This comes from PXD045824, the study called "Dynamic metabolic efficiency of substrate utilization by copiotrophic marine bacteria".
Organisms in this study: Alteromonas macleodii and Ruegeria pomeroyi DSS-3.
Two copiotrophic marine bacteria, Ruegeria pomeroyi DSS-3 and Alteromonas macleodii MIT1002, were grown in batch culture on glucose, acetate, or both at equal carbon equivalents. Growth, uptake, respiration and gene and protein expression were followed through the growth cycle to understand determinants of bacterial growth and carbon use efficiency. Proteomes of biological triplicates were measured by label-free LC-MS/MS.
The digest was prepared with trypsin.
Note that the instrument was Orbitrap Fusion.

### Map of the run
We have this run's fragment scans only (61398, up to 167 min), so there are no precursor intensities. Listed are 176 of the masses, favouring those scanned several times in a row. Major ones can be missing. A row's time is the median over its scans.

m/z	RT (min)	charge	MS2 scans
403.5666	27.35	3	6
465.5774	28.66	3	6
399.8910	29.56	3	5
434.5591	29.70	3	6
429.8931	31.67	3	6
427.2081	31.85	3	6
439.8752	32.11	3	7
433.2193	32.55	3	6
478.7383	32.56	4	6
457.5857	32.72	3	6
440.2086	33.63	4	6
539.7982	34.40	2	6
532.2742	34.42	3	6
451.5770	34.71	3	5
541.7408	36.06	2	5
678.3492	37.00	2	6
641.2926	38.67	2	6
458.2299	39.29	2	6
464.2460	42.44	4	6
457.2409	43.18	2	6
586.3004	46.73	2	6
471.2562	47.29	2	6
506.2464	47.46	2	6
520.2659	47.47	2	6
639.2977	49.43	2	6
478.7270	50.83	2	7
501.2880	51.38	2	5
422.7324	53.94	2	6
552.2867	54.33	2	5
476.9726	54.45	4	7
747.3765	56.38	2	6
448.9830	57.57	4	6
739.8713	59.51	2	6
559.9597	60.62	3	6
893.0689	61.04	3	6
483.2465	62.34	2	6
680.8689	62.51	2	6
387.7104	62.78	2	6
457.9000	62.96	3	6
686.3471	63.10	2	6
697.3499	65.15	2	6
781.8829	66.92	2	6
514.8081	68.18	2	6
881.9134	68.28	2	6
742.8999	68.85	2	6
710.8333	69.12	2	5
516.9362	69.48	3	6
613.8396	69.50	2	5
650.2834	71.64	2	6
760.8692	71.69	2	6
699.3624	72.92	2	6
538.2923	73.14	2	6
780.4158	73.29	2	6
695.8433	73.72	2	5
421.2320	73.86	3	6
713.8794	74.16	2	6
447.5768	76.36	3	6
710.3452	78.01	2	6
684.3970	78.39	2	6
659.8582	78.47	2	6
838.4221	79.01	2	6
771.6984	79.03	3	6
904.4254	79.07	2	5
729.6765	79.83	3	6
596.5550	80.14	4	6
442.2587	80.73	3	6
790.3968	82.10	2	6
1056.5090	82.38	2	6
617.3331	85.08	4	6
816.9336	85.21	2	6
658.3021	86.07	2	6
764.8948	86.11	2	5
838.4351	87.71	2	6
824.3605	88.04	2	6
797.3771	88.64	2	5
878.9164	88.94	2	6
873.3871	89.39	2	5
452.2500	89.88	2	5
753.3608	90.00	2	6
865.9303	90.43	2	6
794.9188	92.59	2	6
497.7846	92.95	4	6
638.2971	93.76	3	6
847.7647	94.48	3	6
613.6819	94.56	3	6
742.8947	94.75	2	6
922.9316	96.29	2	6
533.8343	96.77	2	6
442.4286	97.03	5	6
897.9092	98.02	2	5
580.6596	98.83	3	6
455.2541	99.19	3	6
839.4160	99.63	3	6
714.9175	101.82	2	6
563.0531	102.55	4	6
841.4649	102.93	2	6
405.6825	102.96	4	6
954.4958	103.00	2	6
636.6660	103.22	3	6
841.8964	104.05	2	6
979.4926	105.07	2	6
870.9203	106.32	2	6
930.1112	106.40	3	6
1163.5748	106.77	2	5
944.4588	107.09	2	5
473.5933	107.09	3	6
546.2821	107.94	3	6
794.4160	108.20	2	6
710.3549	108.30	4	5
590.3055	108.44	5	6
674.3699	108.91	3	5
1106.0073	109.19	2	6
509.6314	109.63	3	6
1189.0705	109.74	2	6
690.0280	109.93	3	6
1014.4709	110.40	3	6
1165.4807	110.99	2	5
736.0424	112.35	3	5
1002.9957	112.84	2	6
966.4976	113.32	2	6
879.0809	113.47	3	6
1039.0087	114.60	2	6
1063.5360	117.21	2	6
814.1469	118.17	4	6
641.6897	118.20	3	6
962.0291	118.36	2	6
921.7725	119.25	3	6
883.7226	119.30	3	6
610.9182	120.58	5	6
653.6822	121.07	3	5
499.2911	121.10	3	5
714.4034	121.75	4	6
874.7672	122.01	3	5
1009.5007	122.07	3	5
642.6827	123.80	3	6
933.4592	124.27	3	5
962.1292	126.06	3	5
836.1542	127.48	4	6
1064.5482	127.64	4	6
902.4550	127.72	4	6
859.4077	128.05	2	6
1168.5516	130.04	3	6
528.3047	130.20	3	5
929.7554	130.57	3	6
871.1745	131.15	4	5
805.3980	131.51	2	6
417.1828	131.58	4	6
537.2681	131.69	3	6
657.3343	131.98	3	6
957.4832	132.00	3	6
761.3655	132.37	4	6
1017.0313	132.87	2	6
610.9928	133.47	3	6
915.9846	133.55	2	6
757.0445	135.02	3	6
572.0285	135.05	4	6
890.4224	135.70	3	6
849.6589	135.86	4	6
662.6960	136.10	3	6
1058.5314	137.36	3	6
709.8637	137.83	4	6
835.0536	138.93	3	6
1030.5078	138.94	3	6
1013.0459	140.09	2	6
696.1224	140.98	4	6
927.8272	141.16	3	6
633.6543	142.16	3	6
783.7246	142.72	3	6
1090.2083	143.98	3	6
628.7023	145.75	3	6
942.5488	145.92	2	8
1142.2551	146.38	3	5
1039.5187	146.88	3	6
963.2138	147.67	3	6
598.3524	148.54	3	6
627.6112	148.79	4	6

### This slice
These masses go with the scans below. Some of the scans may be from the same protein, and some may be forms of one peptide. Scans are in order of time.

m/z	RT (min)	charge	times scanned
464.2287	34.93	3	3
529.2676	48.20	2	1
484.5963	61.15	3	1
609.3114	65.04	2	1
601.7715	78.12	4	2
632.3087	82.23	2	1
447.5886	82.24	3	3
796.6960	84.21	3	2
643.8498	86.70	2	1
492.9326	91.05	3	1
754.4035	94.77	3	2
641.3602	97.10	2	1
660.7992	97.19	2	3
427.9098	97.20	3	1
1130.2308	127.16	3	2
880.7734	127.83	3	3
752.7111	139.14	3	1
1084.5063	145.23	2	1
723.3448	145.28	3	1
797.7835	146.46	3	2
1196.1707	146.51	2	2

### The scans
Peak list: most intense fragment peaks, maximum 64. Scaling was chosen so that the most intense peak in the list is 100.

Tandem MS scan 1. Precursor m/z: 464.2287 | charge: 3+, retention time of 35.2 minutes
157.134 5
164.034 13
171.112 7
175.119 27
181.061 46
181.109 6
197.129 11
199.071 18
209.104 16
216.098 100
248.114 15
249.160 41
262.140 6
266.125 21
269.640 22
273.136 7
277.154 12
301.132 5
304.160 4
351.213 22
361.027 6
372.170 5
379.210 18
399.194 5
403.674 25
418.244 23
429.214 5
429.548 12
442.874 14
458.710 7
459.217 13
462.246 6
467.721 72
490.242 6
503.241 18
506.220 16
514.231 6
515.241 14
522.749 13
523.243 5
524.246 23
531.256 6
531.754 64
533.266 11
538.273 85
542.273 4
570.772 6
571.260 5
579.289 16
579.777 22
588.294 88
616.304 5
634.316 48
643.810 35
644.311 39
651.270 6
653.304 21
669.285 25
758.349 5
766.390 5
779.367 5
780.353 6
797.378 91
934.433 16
Proposed sequence: SQLGAHYTDRDK, very strong, 99%
Labelled peaks:
y2 262.140
y3 418.244
y4 533.266
y5 634.316
y6 797.378
y6^2 399.194
y7 934.433
y7^2 467.721
y8^2 503.241
y9^2 531.754
y10^2 588.294
b2 216.098
y5-H2O 616.304
y6-H2O 779.367
y6-NH3 780.353
y9-H2O^2 522.749
y9-NH3^2 523.243
y10-H2O^2 579.289
y10-NH3^2 579.777
y11-NH3^2 643.810
b2-NH3 199.071
internal-LG 171.112
internal-AH-CO 181.109
internal-AH 209.104
internal-GAH 266.125
internal-HY-CO 273.136
internal-HY 301.132
internal-AHY 372.170
internal-LGAH 379.210
y11-NH3^2 iso1 644.311

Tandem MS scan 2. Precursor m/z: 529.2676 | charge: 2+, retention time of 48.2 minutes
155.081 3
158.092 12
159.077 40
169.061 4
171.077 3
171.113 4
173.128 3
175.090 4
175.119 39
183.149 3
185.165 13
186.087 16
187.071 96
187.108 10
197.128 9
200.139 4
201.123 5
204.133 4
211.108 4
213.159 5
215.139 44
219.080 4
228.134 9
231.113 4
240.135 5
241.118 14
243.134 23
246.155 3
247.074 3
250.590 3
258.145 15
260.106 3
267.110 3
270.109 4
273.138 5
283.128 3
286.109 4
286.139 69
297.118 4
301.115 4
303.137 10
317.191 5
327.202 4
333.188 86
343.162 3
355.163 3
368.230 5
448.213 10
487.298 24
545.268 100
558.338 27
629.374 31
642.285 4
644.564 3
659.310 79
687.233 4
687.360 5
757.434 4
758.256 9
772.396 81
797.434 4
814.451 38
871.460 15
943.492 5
Proposed sequence: DAVLNPDGTR, very strong, 99%
Labelled peaks:
y1 175.119
y3 333.188
y4 448.213
y5 545.268
y5^2 273.138
y6 659.310
y7 772.396
y8 871.460
b2 187.071
b3 286.139
y1-NH3 158.092
y6-NH3 642.285
b2-H2O 169.061
a2 159.077
a3 258.145
internal-AV 171.113
internal-VL-CO 185.165
internal-LN-CO 200.139
internal-VL 213.159
internal-LN 228.134
internal-PDG 270.109
internal-VLN 327.202
Likely co-fragmented peptide: LEGQAAGLAAR [z=2] - b2 243.134, y2 246.155, y3 317.191, y5 487.298, y6 558.338, y7 629.374, y8 757.434, y9 814.451, y10 943.492

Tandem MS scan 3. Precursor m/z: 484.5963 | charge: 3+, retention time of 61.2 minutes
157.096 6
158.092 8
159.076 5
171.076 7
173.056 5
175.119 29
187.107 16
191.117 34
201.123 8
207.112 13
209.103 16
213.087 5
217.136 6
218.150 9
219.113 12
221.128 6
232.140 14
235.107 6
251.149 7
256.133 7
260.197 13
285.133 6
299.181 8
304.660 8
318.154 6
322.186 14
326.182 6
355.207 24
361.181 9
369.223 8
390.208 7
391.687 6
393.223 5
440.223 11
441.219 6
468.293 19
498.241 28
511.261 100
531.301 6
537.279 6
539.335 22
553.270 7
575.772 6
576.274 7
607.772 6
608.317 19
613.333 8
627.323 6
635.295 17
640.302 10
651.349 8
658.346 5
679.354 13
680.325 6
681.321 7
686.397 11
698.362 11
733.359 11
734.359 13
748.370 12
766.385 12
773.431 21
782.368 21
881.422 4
Proposed sequence: AARPDPASFAIHAK, very strong, 99%
Labelled peaks:
y2 218.150
y3 355.207
y4 468.293
y5 539.335
y6 686.397
y7 773.431
b3 299.181
b5 511.261
b5^2 256.133
b6 608.317
b6^2 304.660
b7 679.354
b8 766.385
y2-NH3 201.123
b8-H2O 748.370
internal-AIH 322.186
internal-AIHA 393.223
internal-ARPD 440.223

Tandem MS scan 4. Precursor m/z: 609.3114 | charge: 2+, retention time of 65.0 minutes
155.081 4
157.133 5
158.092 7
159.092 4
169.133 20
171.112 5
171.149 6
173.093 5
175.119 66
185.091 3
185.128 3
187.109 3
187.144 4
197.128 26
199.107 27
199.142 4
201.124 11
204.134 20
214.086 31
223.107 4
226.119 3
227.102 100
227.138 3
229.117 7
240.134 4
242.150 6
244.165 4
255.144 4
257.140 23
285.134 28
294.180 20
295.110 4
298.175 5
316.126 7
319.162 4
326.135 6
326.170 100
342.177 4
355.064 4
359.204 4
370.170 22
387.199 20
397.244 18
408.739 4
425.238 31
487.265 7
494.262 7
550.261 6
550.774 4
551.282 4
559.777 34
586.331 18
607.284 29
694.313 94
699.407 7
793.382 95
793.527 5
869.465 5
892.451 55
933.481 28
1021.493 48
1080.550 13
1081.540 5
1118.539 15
Proposed sequence: VPEVVSGYPDR, very strong, 99%
Labelled peaks:
y1 175.119
y3 387.199
y4 550.261
y5 607.284
y6 694.313
y7 793.382
y8 892.451
y9 1021.493
y10 1118.539
y10^2 559.777
b2 197.128
b3 326.170
b4 425.238
y1-NH3 158.092
y3-NH3 370.170
y10-H2O^2 550.774
a2 169.133
a3 298.175
a4 397.244
internal-VV-CO 171.149
internal-VS 187.109
internal-PE-CO 199.107
internal-VV 199.142
internal-EV-CO 201.124
internal-PE 227.102
internal-EV 229.117

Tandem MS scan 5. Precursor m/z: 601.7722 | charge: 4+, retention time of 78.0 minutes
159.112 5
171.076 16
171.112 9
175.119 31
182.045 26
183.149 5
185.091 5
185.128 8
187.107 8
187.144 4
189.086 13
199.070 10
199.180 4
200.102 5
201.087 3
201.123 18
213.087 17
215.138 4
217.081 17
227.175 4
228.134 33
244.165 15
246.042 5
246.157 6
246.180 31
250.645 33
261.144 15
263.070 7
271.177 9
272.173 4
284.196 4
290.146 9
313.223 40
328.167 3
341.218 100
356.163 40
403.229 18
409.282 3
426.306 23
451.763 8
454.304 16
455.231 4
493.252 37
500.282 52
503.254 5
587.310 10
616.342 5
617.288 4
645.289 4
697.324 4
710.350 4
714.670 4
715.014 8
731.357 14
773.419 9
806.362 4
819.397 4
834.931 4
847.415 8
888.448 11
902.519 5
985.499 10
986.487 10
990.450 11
Proposed sequence: DM(ox)SVQNRPWHFGSDGSSPIDR, strong, 90%
Labelled peaks:
y1 175.119
y2 290.146
y3 403.229
y4 500.282
y4^2 250.645
y5 587.310
y7 731.357
y10 990.450
y19^3 714.670
b2 263.070
b2-CH4SO 199.070

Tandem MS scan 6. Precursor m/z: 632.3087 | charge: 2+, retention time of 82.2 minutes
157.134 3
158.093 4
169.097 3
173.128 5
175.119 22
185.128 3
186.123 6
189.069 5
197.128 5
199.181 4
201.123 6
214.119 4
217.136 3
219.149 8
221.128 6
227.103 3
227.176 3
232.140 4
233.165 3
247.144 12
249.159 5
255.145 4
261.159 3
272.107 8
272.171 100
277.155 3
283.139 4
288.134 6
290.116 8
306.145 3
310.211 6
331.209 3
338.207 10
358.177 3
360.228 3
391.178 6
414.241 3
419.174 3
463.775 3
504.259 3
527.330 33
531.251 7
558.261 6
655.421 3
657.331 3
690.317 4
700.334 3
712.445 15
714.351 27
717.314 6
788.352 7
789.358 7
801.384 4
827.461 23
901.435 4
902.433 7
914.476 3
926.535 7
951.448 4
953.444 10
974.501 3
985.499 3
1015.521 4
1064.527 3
Proposed sequence: MGTFLGVGNDPR, very strong, 99%
Labelled peaks:
y1 175.119
y2 272.171
y5 558.261
y6 657.331
y7 714.351
y9 974.501
b2 189.069
b3 290.116
y1-NH3 158.093
y2-NH3 255.145
b3-H2O 272.107
b4-H2O 419.174
internal-GVG 214.119
internal-GTF-H2O 288.134
internal-GTF 306.145
Likely co-fragmented peptide: VFILAGEPSGDR [z=2] - b2 247.144, b3 360.228, y5 531.251, y7 717.314, y8 788.352, b8 827.461, y9 901.435

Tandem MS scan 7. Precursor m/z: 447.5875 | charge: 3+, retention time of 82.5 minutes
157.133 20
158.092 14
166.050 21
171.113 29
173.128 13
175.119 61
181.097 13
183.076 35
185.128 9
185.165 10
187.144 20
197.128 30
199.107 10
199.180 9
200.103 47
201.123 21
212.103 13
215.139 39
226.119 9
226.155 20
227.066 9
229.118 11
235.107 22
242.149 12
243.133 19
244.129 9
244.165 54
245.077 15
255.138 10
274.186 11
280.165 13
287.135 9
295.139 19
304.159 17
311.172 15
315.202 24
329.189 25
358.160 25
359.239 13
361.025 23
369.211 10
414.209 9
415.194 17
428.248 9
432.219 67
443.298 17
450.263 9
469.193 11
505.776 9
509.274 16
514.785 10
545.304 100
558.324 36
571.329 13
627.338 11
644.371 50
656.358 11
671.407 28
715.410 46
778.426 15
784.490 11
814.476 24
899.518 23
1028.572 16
Proposed sequence: AQIEDLIDKAPK, strong, 90%
Labelled peaks:
y2 244.165
y3 315.202
y4 443.298
y5 558.324
y6 671.407
y7 784.490
y8 899.518
y8^2 450.263
y9^2 514.785
y10^2 571.329
b2 200.103
y2-H2O 226.155
y9-H2O^2 505.776
b2-NH3 183.076
internal-IED 358.160
internal-IDKA 428.248
Likely co-fragmented peptide: LTNPTVAVLQER [z=3] - y1 175.119, b2 215.139, y2 304.159, y3 432.219, y4 545.304, y5 644.371, y6 715.410, y7 814.476

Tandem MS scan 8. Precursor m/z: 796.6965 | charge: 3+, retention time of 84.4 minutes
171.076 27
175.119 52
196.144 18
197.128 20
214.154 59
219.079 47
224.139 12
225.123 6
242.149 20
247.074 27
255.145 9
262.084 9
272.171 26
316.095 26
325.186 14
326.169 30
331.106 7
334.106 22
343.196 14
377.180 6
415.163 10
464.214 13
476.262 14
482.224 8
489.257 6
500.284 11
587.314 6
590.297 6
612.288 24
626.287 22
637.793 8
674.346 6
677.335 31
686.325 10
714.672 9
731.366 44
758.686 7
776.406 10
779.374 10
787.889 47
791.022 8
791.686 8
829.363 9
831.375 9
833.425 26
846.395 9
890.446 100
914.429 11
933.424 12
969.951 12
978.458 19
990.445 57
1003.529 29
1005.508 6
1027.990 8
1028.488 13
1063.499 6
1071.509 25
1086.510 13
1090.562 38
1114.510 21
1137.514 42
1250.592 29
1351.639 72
Against scan 5, this peptide measures about 15.99 Da lighter. Shared peaks include scan 5's y1, y4, y5, y7, y10 and y19^3. Shifted by that mass: that scan's b2 to 247.074.
Proposed sequence: DMSVQNRPWHFGSDGSSPIDR, very strong, 99%
Labelled peaks:
y1 175.119
y4 500.284
y5 587.314
y6 674.346
y7 731.366
y8 846.395
y9 933.424
y10 990.445
y11 1137.514
y12^2 637.793
y16^2 914.429
y17^2 978.458
y18^2 1027.990
y19^2 1071.509
y19^3 714.672
b2 247.074
b3 334.106
b7 831.375
b9 1114.510
b10^2 626.287
b14^2 829.363
y17-NH3^2 969.951
b3-H2O 316.095
b4-H2O 415.163
a2 219.079
a9 1086.510
parent-NH3^3 791.022
internal-PID 326.169
y18^2 iso1 1028.488
Likely co-fragmented peptide: QITC(cam)SLGGVSNGFPR [z=2] - b2 242.149, y2 272.171, b3 343.196, y4 476.262, y6 677.335, y7 776.406, y8 833.425, y9 890.446, y10 1003.529, y11 1090.562, y12 1250.592, y13 1351.639

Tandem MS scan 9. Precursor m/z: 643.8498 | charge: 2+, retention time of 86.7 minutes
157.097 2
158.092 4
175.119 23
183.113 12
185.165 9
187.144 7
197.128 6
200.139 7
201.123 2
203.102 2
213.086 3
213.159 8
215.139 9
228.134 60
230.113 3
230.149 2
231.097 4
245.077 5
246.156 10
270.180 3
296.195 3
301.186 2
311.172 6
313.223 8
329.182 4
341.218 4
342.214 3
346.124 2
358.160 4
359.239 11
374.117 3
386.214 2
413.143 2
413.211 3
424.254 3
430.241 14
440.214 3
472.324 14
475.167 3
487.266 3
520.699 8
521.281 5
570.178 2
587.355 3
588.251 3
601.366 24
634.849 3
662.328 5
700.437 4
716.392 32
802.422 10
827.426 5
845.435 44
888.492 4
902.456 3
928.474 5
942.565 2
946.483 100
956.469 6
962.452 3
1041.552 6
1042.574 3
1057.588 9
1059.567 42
Proposed sequence: AGVLTEDEILAR, very strong, 99%
Labelled peaks:
y1 175.119
y2 246.156
y3 359.239
y4 472.324
y5 601.366
y6 716.392
y7 845.435
y8 946.483
y9 1059.567
b3 228.134
b4 341.218
b10 1041.552
y1-NH3 158.092
y3-NH3 342.214
y7-H2O 827.426
y9-H2O^2 521.281
b5-H2O 424.254
a3 200.139
a4 313.223
parent-H2O^2 634.849
internal-GV 157.097
internal-VL-CO 185.165
internal-LT-CO 187.144
internal-LT-H2O 197.128
internal-TE-CO 203.102
internal-TE-H2O 213.086
internal-VL 213.159
internal-LT 215.139
internal-TE 231.097
internal-ED 245.077
internal-GVL 270.180
internal-TED 346.124
internal-DEI 358.160
internal-EDE 374.117
internal-TEDE 475.167

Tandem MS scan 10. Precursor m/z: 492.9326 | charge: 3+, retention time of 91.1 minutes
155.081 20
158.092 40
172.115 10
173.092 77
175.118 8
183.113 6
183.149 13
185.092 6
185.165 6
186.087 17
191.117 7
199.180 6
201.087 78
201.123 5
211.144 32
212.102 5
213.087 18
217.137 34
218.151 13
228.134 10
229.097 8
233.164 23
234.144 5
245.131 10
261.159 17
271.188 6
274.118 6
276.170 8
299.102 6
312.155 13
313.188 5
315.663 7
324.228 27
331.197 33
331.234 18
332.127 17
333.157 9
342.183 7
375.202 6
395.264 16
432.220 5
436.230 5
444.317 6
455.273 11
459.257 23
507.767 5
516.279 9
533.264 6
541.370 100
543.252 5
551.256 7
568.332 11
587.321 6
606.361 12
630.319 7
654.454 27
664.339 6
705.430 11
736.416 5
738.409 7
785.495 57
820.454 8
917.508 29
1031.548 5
Proposed sequence: NAFLNPDVFKPSK, very strong, 99%
Labelled peaks:
y2 234.144
y3 331.197
y5 606.361
y6 705.430
y7 820.454
y8 917.508
y8^2 459.257
y9 1031.548
y9^2 516.279
b2 186.087
b3 333.157
y3-H2O 313.188
y9-NH3^2 507.767
b5-NH3 543.252
a2 158.092
internal-PDV 312.155
internal-FLN 375.202
internal-PDVFK 587.321

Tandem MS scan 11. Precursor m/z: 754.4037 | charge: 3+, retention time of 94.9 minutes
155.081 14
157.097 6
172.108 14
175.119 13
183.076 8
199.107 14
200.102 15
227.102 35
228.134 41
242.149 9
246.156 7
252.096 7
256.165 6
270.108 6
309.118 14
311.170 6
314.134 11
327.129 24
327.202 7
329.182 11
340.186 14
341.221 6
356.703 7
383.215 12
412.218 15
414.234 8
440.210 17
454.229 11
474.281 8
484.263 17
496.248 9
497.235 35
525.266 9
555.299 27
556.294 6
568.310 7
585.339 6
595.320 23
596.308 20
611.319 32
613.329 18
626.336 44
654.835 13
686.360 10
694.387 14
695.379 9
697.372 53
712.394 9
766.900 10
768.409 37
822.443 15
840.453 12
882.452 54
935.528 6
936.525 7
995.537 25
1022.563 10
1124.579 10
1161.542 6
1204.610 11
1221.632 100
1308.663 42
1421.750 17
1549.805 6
Proposed sequence: QASGLGVVQLSPELNAAAATHAR, very strong, 99%
Labelled peaks:
y1 175.119
y2 246.156
y3 383.215
y4 484.263
y5 555.299
y6 626.336
y7 697.372
y8 768.409
y9 882.452
y10 995.537
y11 1124.579
y12 1221.632
y12^2 611.319
y13 1308.663
y13^2 654.835
y14 1421.750
y15 1549.805
b2 200.102
b7 613.329
b8 712.394
b9 840.453
y7-H2O^2 340.186
y12-NH3 1204.610
y15-NH3^2 766.900
b2-NH3 183.076
b3-NH3 270.108
b4-NH3 327.129
b5-NH3 440.210
b6-H2O 496.248
b6-NH3 497.235
b7-H2O 595.320
b7-NH3 596.308
b8-H2O 694.387
b9-H2O 822.443
b10-H2O 935.528
b11-H2O 1022.563
a2 172.108
internal-GV 157.097
internal-PE-CO 199.107
internal-PE 227.102
internal-VQ 228.134
internal-QL 242.149
internal-GVV 256.165
internal-QLS-H2O 311.170
internal-SPE 314.134
internal-VVQ 327.202
internal-QLS 329.182
internal-PELN 454.229
internal-PELNA 525.266
b10-H2O iso1 936.525

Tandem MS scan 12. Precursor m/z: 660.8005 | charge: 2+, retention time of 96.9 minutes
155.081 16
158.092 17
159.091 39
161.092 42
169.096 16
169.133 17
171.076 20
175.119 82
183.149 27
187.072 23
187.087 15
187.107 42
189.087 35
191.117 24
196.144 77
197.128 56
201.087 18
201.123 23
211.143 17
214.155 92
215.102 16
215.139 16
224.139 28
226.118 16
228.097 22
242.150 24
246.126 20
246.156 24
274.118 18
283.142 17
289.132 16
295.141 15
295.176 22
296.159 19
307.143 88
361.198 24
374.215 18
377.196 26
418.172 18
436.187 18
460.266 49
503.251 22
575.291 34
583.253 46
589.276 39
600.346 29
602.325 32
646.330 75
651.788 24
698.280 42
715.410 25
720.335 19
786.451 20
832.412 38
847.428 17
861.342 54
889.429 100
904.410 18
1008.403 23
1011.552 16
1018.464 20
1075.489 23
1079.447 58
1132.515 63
Proposed sequence: TSGGEGWADVWR, very strong, 99%
Labelled peaks:
y1 175.119
y2 361.198
y3 460.266
y4 575.291
y5 646.330
y6 832.412
y7 889.429
y8 1018.464
y9 1075.489
y10 1132.515
b2 189.087
b9 861.342
y1-NH3 158.092
b2-H2O 171.076
b3-H2O 228.097
a2 161.092
imm. W 159.091
Likely co-fragmented peptide: QIAFYDFEC(cam)K [z=2] - b2 242.150, y2 307.143, y3 436.187, y4 583.253, y5 698.280, y8 1079.447

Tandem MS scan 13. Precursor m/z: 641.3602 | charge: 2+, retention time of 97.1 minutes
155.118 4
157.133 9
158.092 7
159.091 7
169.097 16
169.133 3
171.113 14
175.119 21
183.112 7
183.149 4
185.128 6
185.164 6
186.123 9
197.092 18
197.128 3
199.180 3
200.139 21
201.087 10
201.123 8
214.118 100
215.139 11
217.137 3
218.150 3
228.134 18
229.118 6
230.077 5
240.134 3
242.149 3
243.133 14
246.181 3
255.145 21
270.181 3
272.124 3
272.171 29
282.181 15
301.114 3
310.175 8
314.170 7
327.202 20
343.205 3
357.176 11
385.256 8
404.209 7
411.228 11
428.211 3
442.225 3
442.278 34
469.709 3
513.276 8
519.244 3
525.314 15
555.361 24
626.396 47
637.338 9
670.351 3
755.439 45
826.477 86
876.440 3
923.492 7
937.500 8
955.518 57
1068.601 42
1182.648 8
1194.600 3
Proposed sequence: VNLEAEALGLPR, very strong, 99%
Labelled peaks:
y1 175.119
y2 272.171
y3 385.256
y4 442.278
y5 555.361
y6 626.396
y7 755.439
y8 826.477
y9 955.518
y10 1068.601
y11 1182.648
b2 214.118
b3 327.202
y1-NH3 158.092
y2-NH3 255.145
b2-NH3 197.092
b3-NH3 310.175
a2 186.123
internal-AL-CO 157.133
internal-LG 171.113
internal-AL 185.128
internal-NL-CO 200.139
internal-EA 201.087
internal-LE-CO 215.139
internal-NL 228.134
internal-ALG 242.149
internal-LE 243.133
internal-AEA 272.124
internal-LEA 314.170
internal-NLE 357.176
internal-NLEA 428.211

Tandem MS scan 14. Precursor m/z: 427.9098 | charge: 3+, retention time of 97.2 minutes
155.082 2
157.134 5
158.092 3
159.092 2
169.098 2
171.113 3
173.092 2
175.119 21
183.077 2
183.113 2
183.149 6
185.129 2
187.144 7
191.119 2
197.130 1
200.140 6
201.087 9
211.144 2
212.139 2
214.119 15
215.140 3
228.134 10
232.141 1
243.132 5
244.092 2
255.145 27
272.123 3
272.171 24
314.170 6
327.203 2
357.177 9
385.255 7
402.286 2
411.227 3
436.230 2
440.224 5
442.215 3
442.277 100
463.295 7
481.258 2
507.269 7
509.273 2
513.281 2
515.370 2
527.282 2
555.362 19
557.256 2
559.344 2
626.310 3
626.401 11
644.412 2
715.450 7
The same neutral mass as scan 13, at another charge and at about the same time. Shared peaks include scan 13's b2, b3, y1, y2, y3, y4, y5 and y6.
Proposed sequence: VNLEAEALGLPR, very strong, 99%
Labelled peaks:
y1 175.119
y2 272.171
y3 385.255
y4 442.277
y5 555.362
y6 626.401
b2 214.119
b3 327.203
b5 527.282
y1-NH3 158.092
y2-NH3 255.145
b5-H2O 509.273
internal-AL-CO 157.134
internal-LG 171.113
internal-EA-CO 173.092
internal-EA-H2O 183.077
internal-LP-CO 183.149
internal-AL 185.129
internal-NL-CO 200.140
internal-EA 201.087
internal-LP 211.144
internal-LE-CO 215.140
internal-NL 228.134
internal-LE 243.132
internal-AEA 272.123
internal-LEA 314.170
internal-NLE 357.177

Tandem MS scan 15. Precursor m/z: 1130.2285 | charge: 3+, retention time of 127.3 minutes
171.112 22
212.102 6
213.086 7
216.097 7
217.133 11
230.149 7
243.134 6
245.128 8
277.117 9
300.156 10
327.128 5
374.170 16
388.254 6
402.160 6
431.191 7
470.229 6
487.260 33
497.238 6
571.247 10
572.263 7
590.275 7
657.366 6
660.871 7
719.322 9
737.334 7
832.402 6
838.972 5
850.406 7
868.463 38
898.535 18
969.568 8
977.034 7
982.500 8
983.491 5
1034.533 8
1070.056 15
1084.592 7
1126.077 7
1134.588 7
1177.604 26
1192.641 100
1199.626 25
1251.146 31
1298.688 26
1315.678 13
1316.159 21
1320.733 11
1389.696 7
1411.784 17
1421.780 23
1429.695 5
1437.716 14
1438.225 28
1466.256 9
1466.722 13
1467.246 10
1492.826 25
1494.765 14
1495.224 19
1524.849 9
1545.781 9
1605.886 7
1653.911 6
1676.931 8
Proposed sequence: GIETGGPFEFSQADFEALATKPLNPNGLPNTR, very strong, 99%
Labelled peaks:
y4 487.260
y6 657.366
y8 868.463
y9 982.500
y11 1192.641
y12 1320.733
y12^2 660.871
y13 1421.780
y14 1492.826
y15 1605.886
y16 1676.931
y16^2 838.972
y18^2 977.034
y19^2 1034.533
y20^2 1070.056
y22^2 1177.604
y23^2 1251.146
y24^2 1315.678
y26^2 1437.716
y27^2 1466.256
y28^2 1494.765
b2 171.112
b3 300.156
y4-NH3 470.229
b6-H2O 497.238
internal-NP 212.102
internal-SQ 216.097
internal-PF-CO 217.133
internal-TK 230.149
internal-PF 245.128
internal-FE 277.117
internal-PFE 374.170
internal-SQAD 402.160
internal-GPFE 431.191
y26^2 iso1 1438.225
Likely co-fragmented peptide: ELTTYELLVDDAPLNSVIQK [z=2] - b2 243.134, y3 388.254, b6 737.334, y8 898.535, y9 969.568, y10 1084.592, y11 1199.626, y12 1298.688, y13 1411.784, y14 1524.849, y15 1653.911

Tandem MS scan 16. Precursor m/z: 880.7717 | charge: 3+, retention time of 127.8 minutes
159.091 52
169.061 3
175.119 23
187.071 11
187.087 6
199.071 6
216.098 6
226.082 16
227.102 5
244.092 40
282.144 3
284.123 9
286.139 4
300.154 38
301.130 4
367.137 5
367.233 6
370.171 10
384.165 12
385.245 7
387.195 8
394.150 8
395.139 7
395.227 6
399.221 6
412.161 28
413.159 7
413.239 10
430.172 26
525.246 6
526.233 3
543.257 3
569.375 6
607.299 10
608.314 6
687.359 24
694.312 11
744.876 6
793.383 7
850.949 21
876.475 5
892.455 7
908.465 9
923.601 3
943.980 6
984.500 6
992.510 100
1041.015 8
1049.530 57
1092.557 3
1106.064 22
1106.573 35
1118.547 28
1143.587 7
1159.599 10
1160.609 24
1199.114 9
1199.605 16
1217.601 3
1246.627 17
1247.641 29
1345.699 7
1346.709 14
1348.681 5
Relative to scan 4, this peptide measures about 1422.69 Da heavier. Recurring here: scan 4's y1, y3, y6, y7, y8 and y10.
Proposed sequence: ENWLNPADLVDRVPEVVSGYPDR, very strong, 99%
Labelled peaks:
y1 175.119
y3 387.195
y6 694.312
y7 793.383
y8 892.455
y10 1118.547
y11 1217.601
y12^2 687.359
y13^2 744.876
y15^2 850.949
y16^2 908.465
y17^2 943.980
y18^2 992.510
y19^2 1049.530
y20^2 1106.064
y21^2 1199.114
b2 244.092
b3 430.172
b4 543.257
y3-NH3 370.171
y11-H2O 1199.605
y19-NH3^2 1041.015
b2-H2O 226.082
b3-H2O 412.161
b4-H2O 525.246
b4-NH3 526.233
a2 216.098
internal-PE 227.102
internal-PAD 284.123
internal-NW 301.130
internal-ADLV 399.221
imm. W 159.091
y20^2 iso1 1106.573
Likely co-fragmented peptide: EGLIVSPADGIVSMIEK [z=2] - b2 187.071, b3 300.154, b4 413.239, y11 1159.599, y12 1246.627, y13 1345.699

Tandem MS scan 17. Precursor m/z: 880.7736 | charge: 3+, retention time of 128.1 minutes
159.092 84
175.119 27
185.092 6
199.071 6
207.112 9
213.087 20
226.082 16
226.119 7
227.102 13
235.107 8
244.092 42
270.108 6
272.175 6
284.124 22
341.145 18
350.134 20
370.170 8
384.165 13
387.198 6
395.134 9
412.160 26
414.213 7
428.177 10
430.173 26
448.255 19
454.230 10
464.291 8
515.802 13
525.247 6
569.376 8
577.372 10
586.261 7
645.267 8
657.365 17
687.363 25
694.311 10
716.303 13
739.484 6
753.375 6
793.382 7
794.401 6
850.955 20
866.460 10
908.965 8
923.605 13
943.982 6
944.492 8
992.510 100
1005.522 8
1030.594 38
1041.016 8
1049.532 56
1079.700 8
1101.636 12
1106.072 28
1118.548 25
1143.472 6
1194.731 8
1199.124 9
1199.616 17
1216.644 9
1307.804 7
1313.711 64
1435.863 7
The same precursor as scan 16 and at about the same time. Recurring here: scan 16's y10, y12^2, y15^2, y17^2, y18^2, y19^2, y20^2 and y21^2.
Proposed sequence: ENWLNPADLVDRVPEVVSGYPDR, very strong, 99%
Labelled peaks:
y1 175.119
y3 387.198
y6 694.311
y7 793.382
y10 1118.548
y12^2 687.363
y15^2 850.955
y17^2 943.982
y18^2 992.510
y19^2 1049.532
y20^2 1106.072
y21^2 1199.124
b2 244.092
b3 430.173
y3-NH3 370.170
y11-H2O 1199.616
y19-NH3^2 1041.016
b2-H2O 226.082
b3-H2O 412.160
b4-H2O 525.247
b13-NH3^2 753.375
internal-PD-CO 185.092
internal-PD 213.087
internal-PE 227.102
internal-PAD 284.124
internal-NWL 414.213
imm. W 159.092
y17^2 iso1 944.492
Likely co-fragmented peptide: DAGC(cam)QIAPENSWPDAPGDAIIFGLK [z=3] - y5 577.372, b6 645.267, b7 716.303, y10 1030.594, y11 1101.636, b11 1143.472, y13 1313.711

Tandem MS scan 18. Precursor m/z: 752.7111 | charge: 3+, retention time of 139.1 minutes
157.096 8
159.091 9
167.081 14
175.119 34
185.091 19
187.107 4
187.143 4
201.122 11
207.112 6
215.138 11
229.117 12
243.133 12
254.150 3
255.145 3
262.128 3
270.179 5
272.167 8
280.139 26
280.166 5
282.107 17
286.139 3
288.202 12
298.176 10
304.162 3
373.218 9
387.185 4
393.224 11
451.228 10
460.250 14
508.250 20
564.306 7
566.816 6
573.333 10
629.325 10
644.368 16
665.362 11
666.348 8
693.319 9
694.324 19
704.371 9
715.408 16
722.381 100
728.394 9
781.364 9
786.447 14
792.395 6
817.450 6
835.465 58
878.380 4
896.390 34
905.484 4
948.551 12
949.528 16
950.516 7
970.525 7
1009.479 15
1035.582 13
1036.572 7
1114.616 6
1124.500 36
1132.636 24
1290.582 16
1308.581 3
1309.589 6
Proposed sequence: AAHLDWSDIDPSILGTLFER, very strong, 99%
Labelled peaks:
y1 175.119
y2 304.162
y3 451.228
y5 665.362
y6 722.381
y7 835.465
y8 948.551
y9 1035.582
y10 1132.636
y10^2 566.816
b3 280.139
b4 393.224
b5 508.250
b6 694.324
b7 781.364
b8 896.390
b9 1009.479
b10 1124.500
b12 1308.581
y6-H2O 704.371
y7-H2O 817.450
y10-H2O 1114.616
b3-H2O 262.128
b8-H2O 878.380
b12-H2O 1290.582
internal-PS-CO 157.096
internal-PS-H2O 167.081
internal-PS 185.091
internal-SI 201.122
internal-LD 229.117
internal-PSI-H2O 280.166
internal-PSI 298.176
imm. W 159.091
Likely co-fragmented peptide: ITDGLVEAGLTYAYAAALSTPR [z=3] - b2 215.138, y3 373.218, b4 387.185, y4 460.250, y5 573.333, y6 644.368, y7 715.408, y8 786.447

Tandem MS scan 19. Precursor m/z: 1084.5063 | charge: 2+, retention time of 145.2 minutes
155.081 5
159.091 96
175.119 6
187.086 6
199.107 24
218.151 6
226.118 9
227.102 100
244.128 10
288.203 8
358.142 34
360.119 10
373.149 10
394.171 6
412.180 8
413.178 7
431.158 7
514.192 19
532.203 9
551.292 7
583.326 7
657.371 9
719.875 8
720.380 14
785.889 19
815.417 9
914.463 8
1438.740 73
Proposed sequence: DAWPEMPGAADLVTYWFAK, strong, 90%
Labelled peaks:
y2 218.151
y4 551.292
y6 815.417
y7 914.463
y13 1438.740
y13^2 719.875
b3 373.149
internal-PG 155.081
internal-PE-CO 199.107
internal-PGA 226.118
internal-PE 227.102
internal-PEM 358.142
internal-PGAAD 412.180
imm. W 159.091

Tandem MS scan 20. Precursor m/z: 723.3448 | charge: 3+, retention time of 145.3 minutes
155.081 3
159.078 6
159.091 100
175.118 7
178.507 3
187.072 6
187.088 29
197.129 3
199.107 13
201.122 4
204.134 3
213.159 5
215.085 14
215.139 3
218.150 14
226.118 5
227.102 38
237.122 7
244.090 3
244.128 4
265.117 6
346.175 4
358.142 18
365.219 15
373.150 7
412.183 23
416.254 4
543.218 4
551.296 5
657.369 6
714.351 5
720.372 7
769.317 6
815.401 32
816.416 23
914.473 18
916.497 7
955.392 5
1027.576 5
Same neutral mass as scan 19, at another charge and at about the same time. The peaks in common include that scan's b3, y2, y4, y6 and y7.
Proposed sequence: DAWPEMPGAADLVTYWFAK, very strong, 99%
Labelled peaks:
y2 218.150
y3 365.219
y4 551.296
y5 714.351
y6 815.401
y7 914.473
y8 1027.576
b2 187.072
b3 373.150
b9 955.392
y2-NH3 201.122
a2 159.078
internal-PG 155.081
internal-PE-CO 199.107
internal-LV 213.159
internal-PGA 226.118
internal-PE 227.102
internal-TY-CO 237.122
internal-TY 265.117
internal-PEM 358.142
internal-PGAAD 412.183
imm. W 159.091

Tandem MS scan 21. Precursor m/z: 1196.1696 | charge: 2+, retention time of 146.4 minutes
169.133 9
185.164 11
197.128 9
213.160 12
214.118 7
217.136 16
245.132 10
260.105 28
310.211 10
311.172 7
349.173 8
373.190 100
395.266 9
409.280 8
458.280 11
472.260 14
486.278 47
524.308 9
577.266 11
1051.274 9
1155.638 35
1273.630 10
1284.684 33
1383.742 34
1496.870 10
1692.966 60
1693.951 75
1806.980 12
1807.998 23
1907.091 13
Proposed sequence: IMQIVNPVIVEPLLAEWAEVK, strong, 90%
Labelled peaks:
y10 1155.638
y11 1284.684
y12 1383.742
y15 1692.966
y16 1806.980
b2 245.132
b3 373.190
b4 486.278
a2 217.136
a4 458.280
internal-PV-CO 169.133
internal-IV-CO 185.164
internal-PV 197.128
internal-IV 213.160
internal-VN 214.118
internal-MQ 260.105
internal-PVI 310.211
internal-VNP 311.172
internal-PLLA 395.266
internal-PVIV 409.280
internal-MQIV 472.260
internal-PLLAE 524.308
y16 iso1 1807.998

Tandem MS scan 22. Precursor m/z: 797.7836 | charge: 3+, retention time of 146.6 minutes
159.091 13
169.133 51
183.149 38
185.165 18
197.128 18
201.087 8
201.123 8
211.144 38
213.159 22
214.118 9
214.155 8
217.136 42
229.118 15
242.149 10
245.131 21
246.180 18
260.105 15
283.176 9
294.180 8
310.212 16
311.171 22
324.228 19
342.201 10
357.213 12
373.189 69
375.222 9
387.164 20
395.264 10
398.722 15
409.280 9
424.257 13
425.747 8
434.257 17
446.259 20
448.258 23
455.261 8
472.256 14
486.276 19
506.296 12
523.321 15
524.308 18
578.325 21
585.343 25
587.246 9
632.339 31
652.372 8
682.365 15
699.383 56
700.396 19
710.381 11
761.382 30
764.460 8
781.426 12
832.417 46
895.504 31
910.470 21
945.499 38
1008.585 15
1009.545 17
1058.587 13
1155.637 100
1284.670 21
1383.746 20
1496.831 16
Same neutral mass as scan 21, in a different charge state and at about the same time. Shared peaks include scan 21's b2, b3, b4, y10, y11 and y12.
Proposed sequence: IMQIVNPVIVEPLLAEWAEVK, very strong, 99%
Labelled peaks:
y2 246.180
y3 375.222
y4 446.259
y5 632.339
y6 761.382
y7 832.417
y8 945.499
y9 1058.587
y10 1155.637
y10^2 578.325
y11 1284.670
y12 1383.746
y13 1496.831
b2 245.131
b3 373.189
b4 486.276
b5 585.343
b6 699.383
b8 895.504
b9 1008.585
y3-H2O 357.213
a2 217.136
internal-PV-CO 169.133
internal-PL-CO 183.149
internal-IV-CO 185.165
internal-PV 197.128
internal-AE 201.087
internal-VE-CO 201.123
internal-PL 211.144
internal-IV 213.159
internal-VN 214.118
internal-QI-CO 214.155
internal-VE 229.118
internal-QI 242.149
internal-MQ 260.105
internal-PVI 310.212
internal-VNP 311.171
internal-PLL 324.228
internal-IVE 342.201
internal-AEW 387.164
internal-PLLA 395.264
internal-PVIV 409.280
internal-IVNP 424.257
internal-QIVN 455.261
internal-MQIV 472.256
internal-PLLAE 524.308
internal-PLLAEW 710.381
imm. W 159.091

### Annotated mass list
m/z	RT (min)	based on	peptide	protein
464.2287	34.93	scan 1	SQLGAHYTDRDK	site-specific DNA-methyltransferase (adenine-specific) (Q5LS45)
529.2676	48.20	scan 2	DAVLNPDGTR	site-specific DNA-methyltransferase (adenine-specific) (Q5LS45)
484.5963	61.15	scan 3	AARPDPASFAIHAK	site-specific DNA-methyltransferase (adenine-specific) (Q5LS45)
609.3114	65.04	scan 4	VPEVVSGYPDR	site-specific DNA-methyltransferase (adenine-specific) (Q5LS45)
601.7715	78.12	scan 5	DM(ox)SVQNRPWHFGSDGSSPIDR	Lipoprotein, putative (Q5LWN5)
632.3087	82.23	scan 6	MGTFLGVGNDPR	site-specific DNA-methyltransferase (adenine-specific) (Q5LS45)
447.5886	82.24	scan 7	AQIEDLIDKAPK	site-specific DNA-methyltransferase (adenine-specific) (Q5LS45)
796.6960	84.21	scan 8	DMSVQNRPWHFGSDGSSPIDR	Lipoprotein, putative (Q5LWN5)
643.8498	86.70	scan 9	AGVLTEDEILAR	site-specific DNA-methyltransferase (adenine-specific) (Q5LS45)
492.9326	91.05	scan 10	NAFLNPDVFKPSK	site-specific DNA-methyltransferase (adenine-specific) (Q5LS45)
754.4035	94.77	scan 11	QASGLGVVQLSPELNAAAATHAR	Lipoprotein, putative (Q5LWN5)
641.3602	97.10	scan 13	VNLEAEALGLPR	site-specific DNA-methyltransferase (adenine-specific) (Q5LS45)
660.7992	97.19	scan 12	TSGGEGWADVWR	site-specific DNA-methyltransferase (adenine-specific) (Q5LS45)
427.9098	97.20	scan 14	VNLEAEALGLPR	site-specific DNA-methyltransferase (adenine-specific) (Q5LS45)
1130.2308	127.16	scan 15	GIETGGPFEFSQADFEALATKPLNPNGLPNTR	site-specific DNA-methyltransferase (adenine-specific) (Q5LS45)
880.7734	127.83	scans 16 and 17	ENWLNPADLVDRVPEVVSGYPDR	site-specific DNA-methyltransferase (adenine-specific) (Q5LS45)
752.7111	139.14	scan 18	AAHLDWSDIDPSILGTLFER	site-specific DNA-methyltransferase (adenine-specific) (Q5LS45)
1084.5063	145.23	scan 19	DAWPEMPGAADLVTYWFAK	site-specific DNA-methyltransferase (adenine-specific) (Q5LS45)
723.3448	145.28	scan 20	DAWPEMPGAADLVTYWFAK	site-specific DNA-methyltransferase (adenine-specific) (Q5LS45)
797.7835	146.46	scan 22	IMQIVNPVIVEPLLAEWAEVK	site-specific DNA-methyltransferase (adenine-specific) (Q5LS45)
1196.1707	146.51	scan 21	IMQIVNPVIVEPLLAEWAEVK	site-specific DNA-methyltransferase (adenine-specific) (Q5LS45)

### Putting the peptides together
- Scans 1, 2, 3, 4, 6, 7, 9, 10, 12, 13, 14, 15, 16, 17, 18, 19, 20, 21 and 22: 15 peptides of site-specific DNA-methyltransferase (adenine-specific) (SPO1926, Q5LS45). These scans cover residues 56-67, 142-154, 214-227, 271-290, 298-342, 405-416, 474-483, 518-536, 645-676, 810-821, 867-889 and 940-951 of its 965 residues.
- Scans 5, 8 and 11: 2 peptides of Lipoprotein, putative (SPO0076, Q5LWN5). These scans cover residues 62-105 of its 172 residues.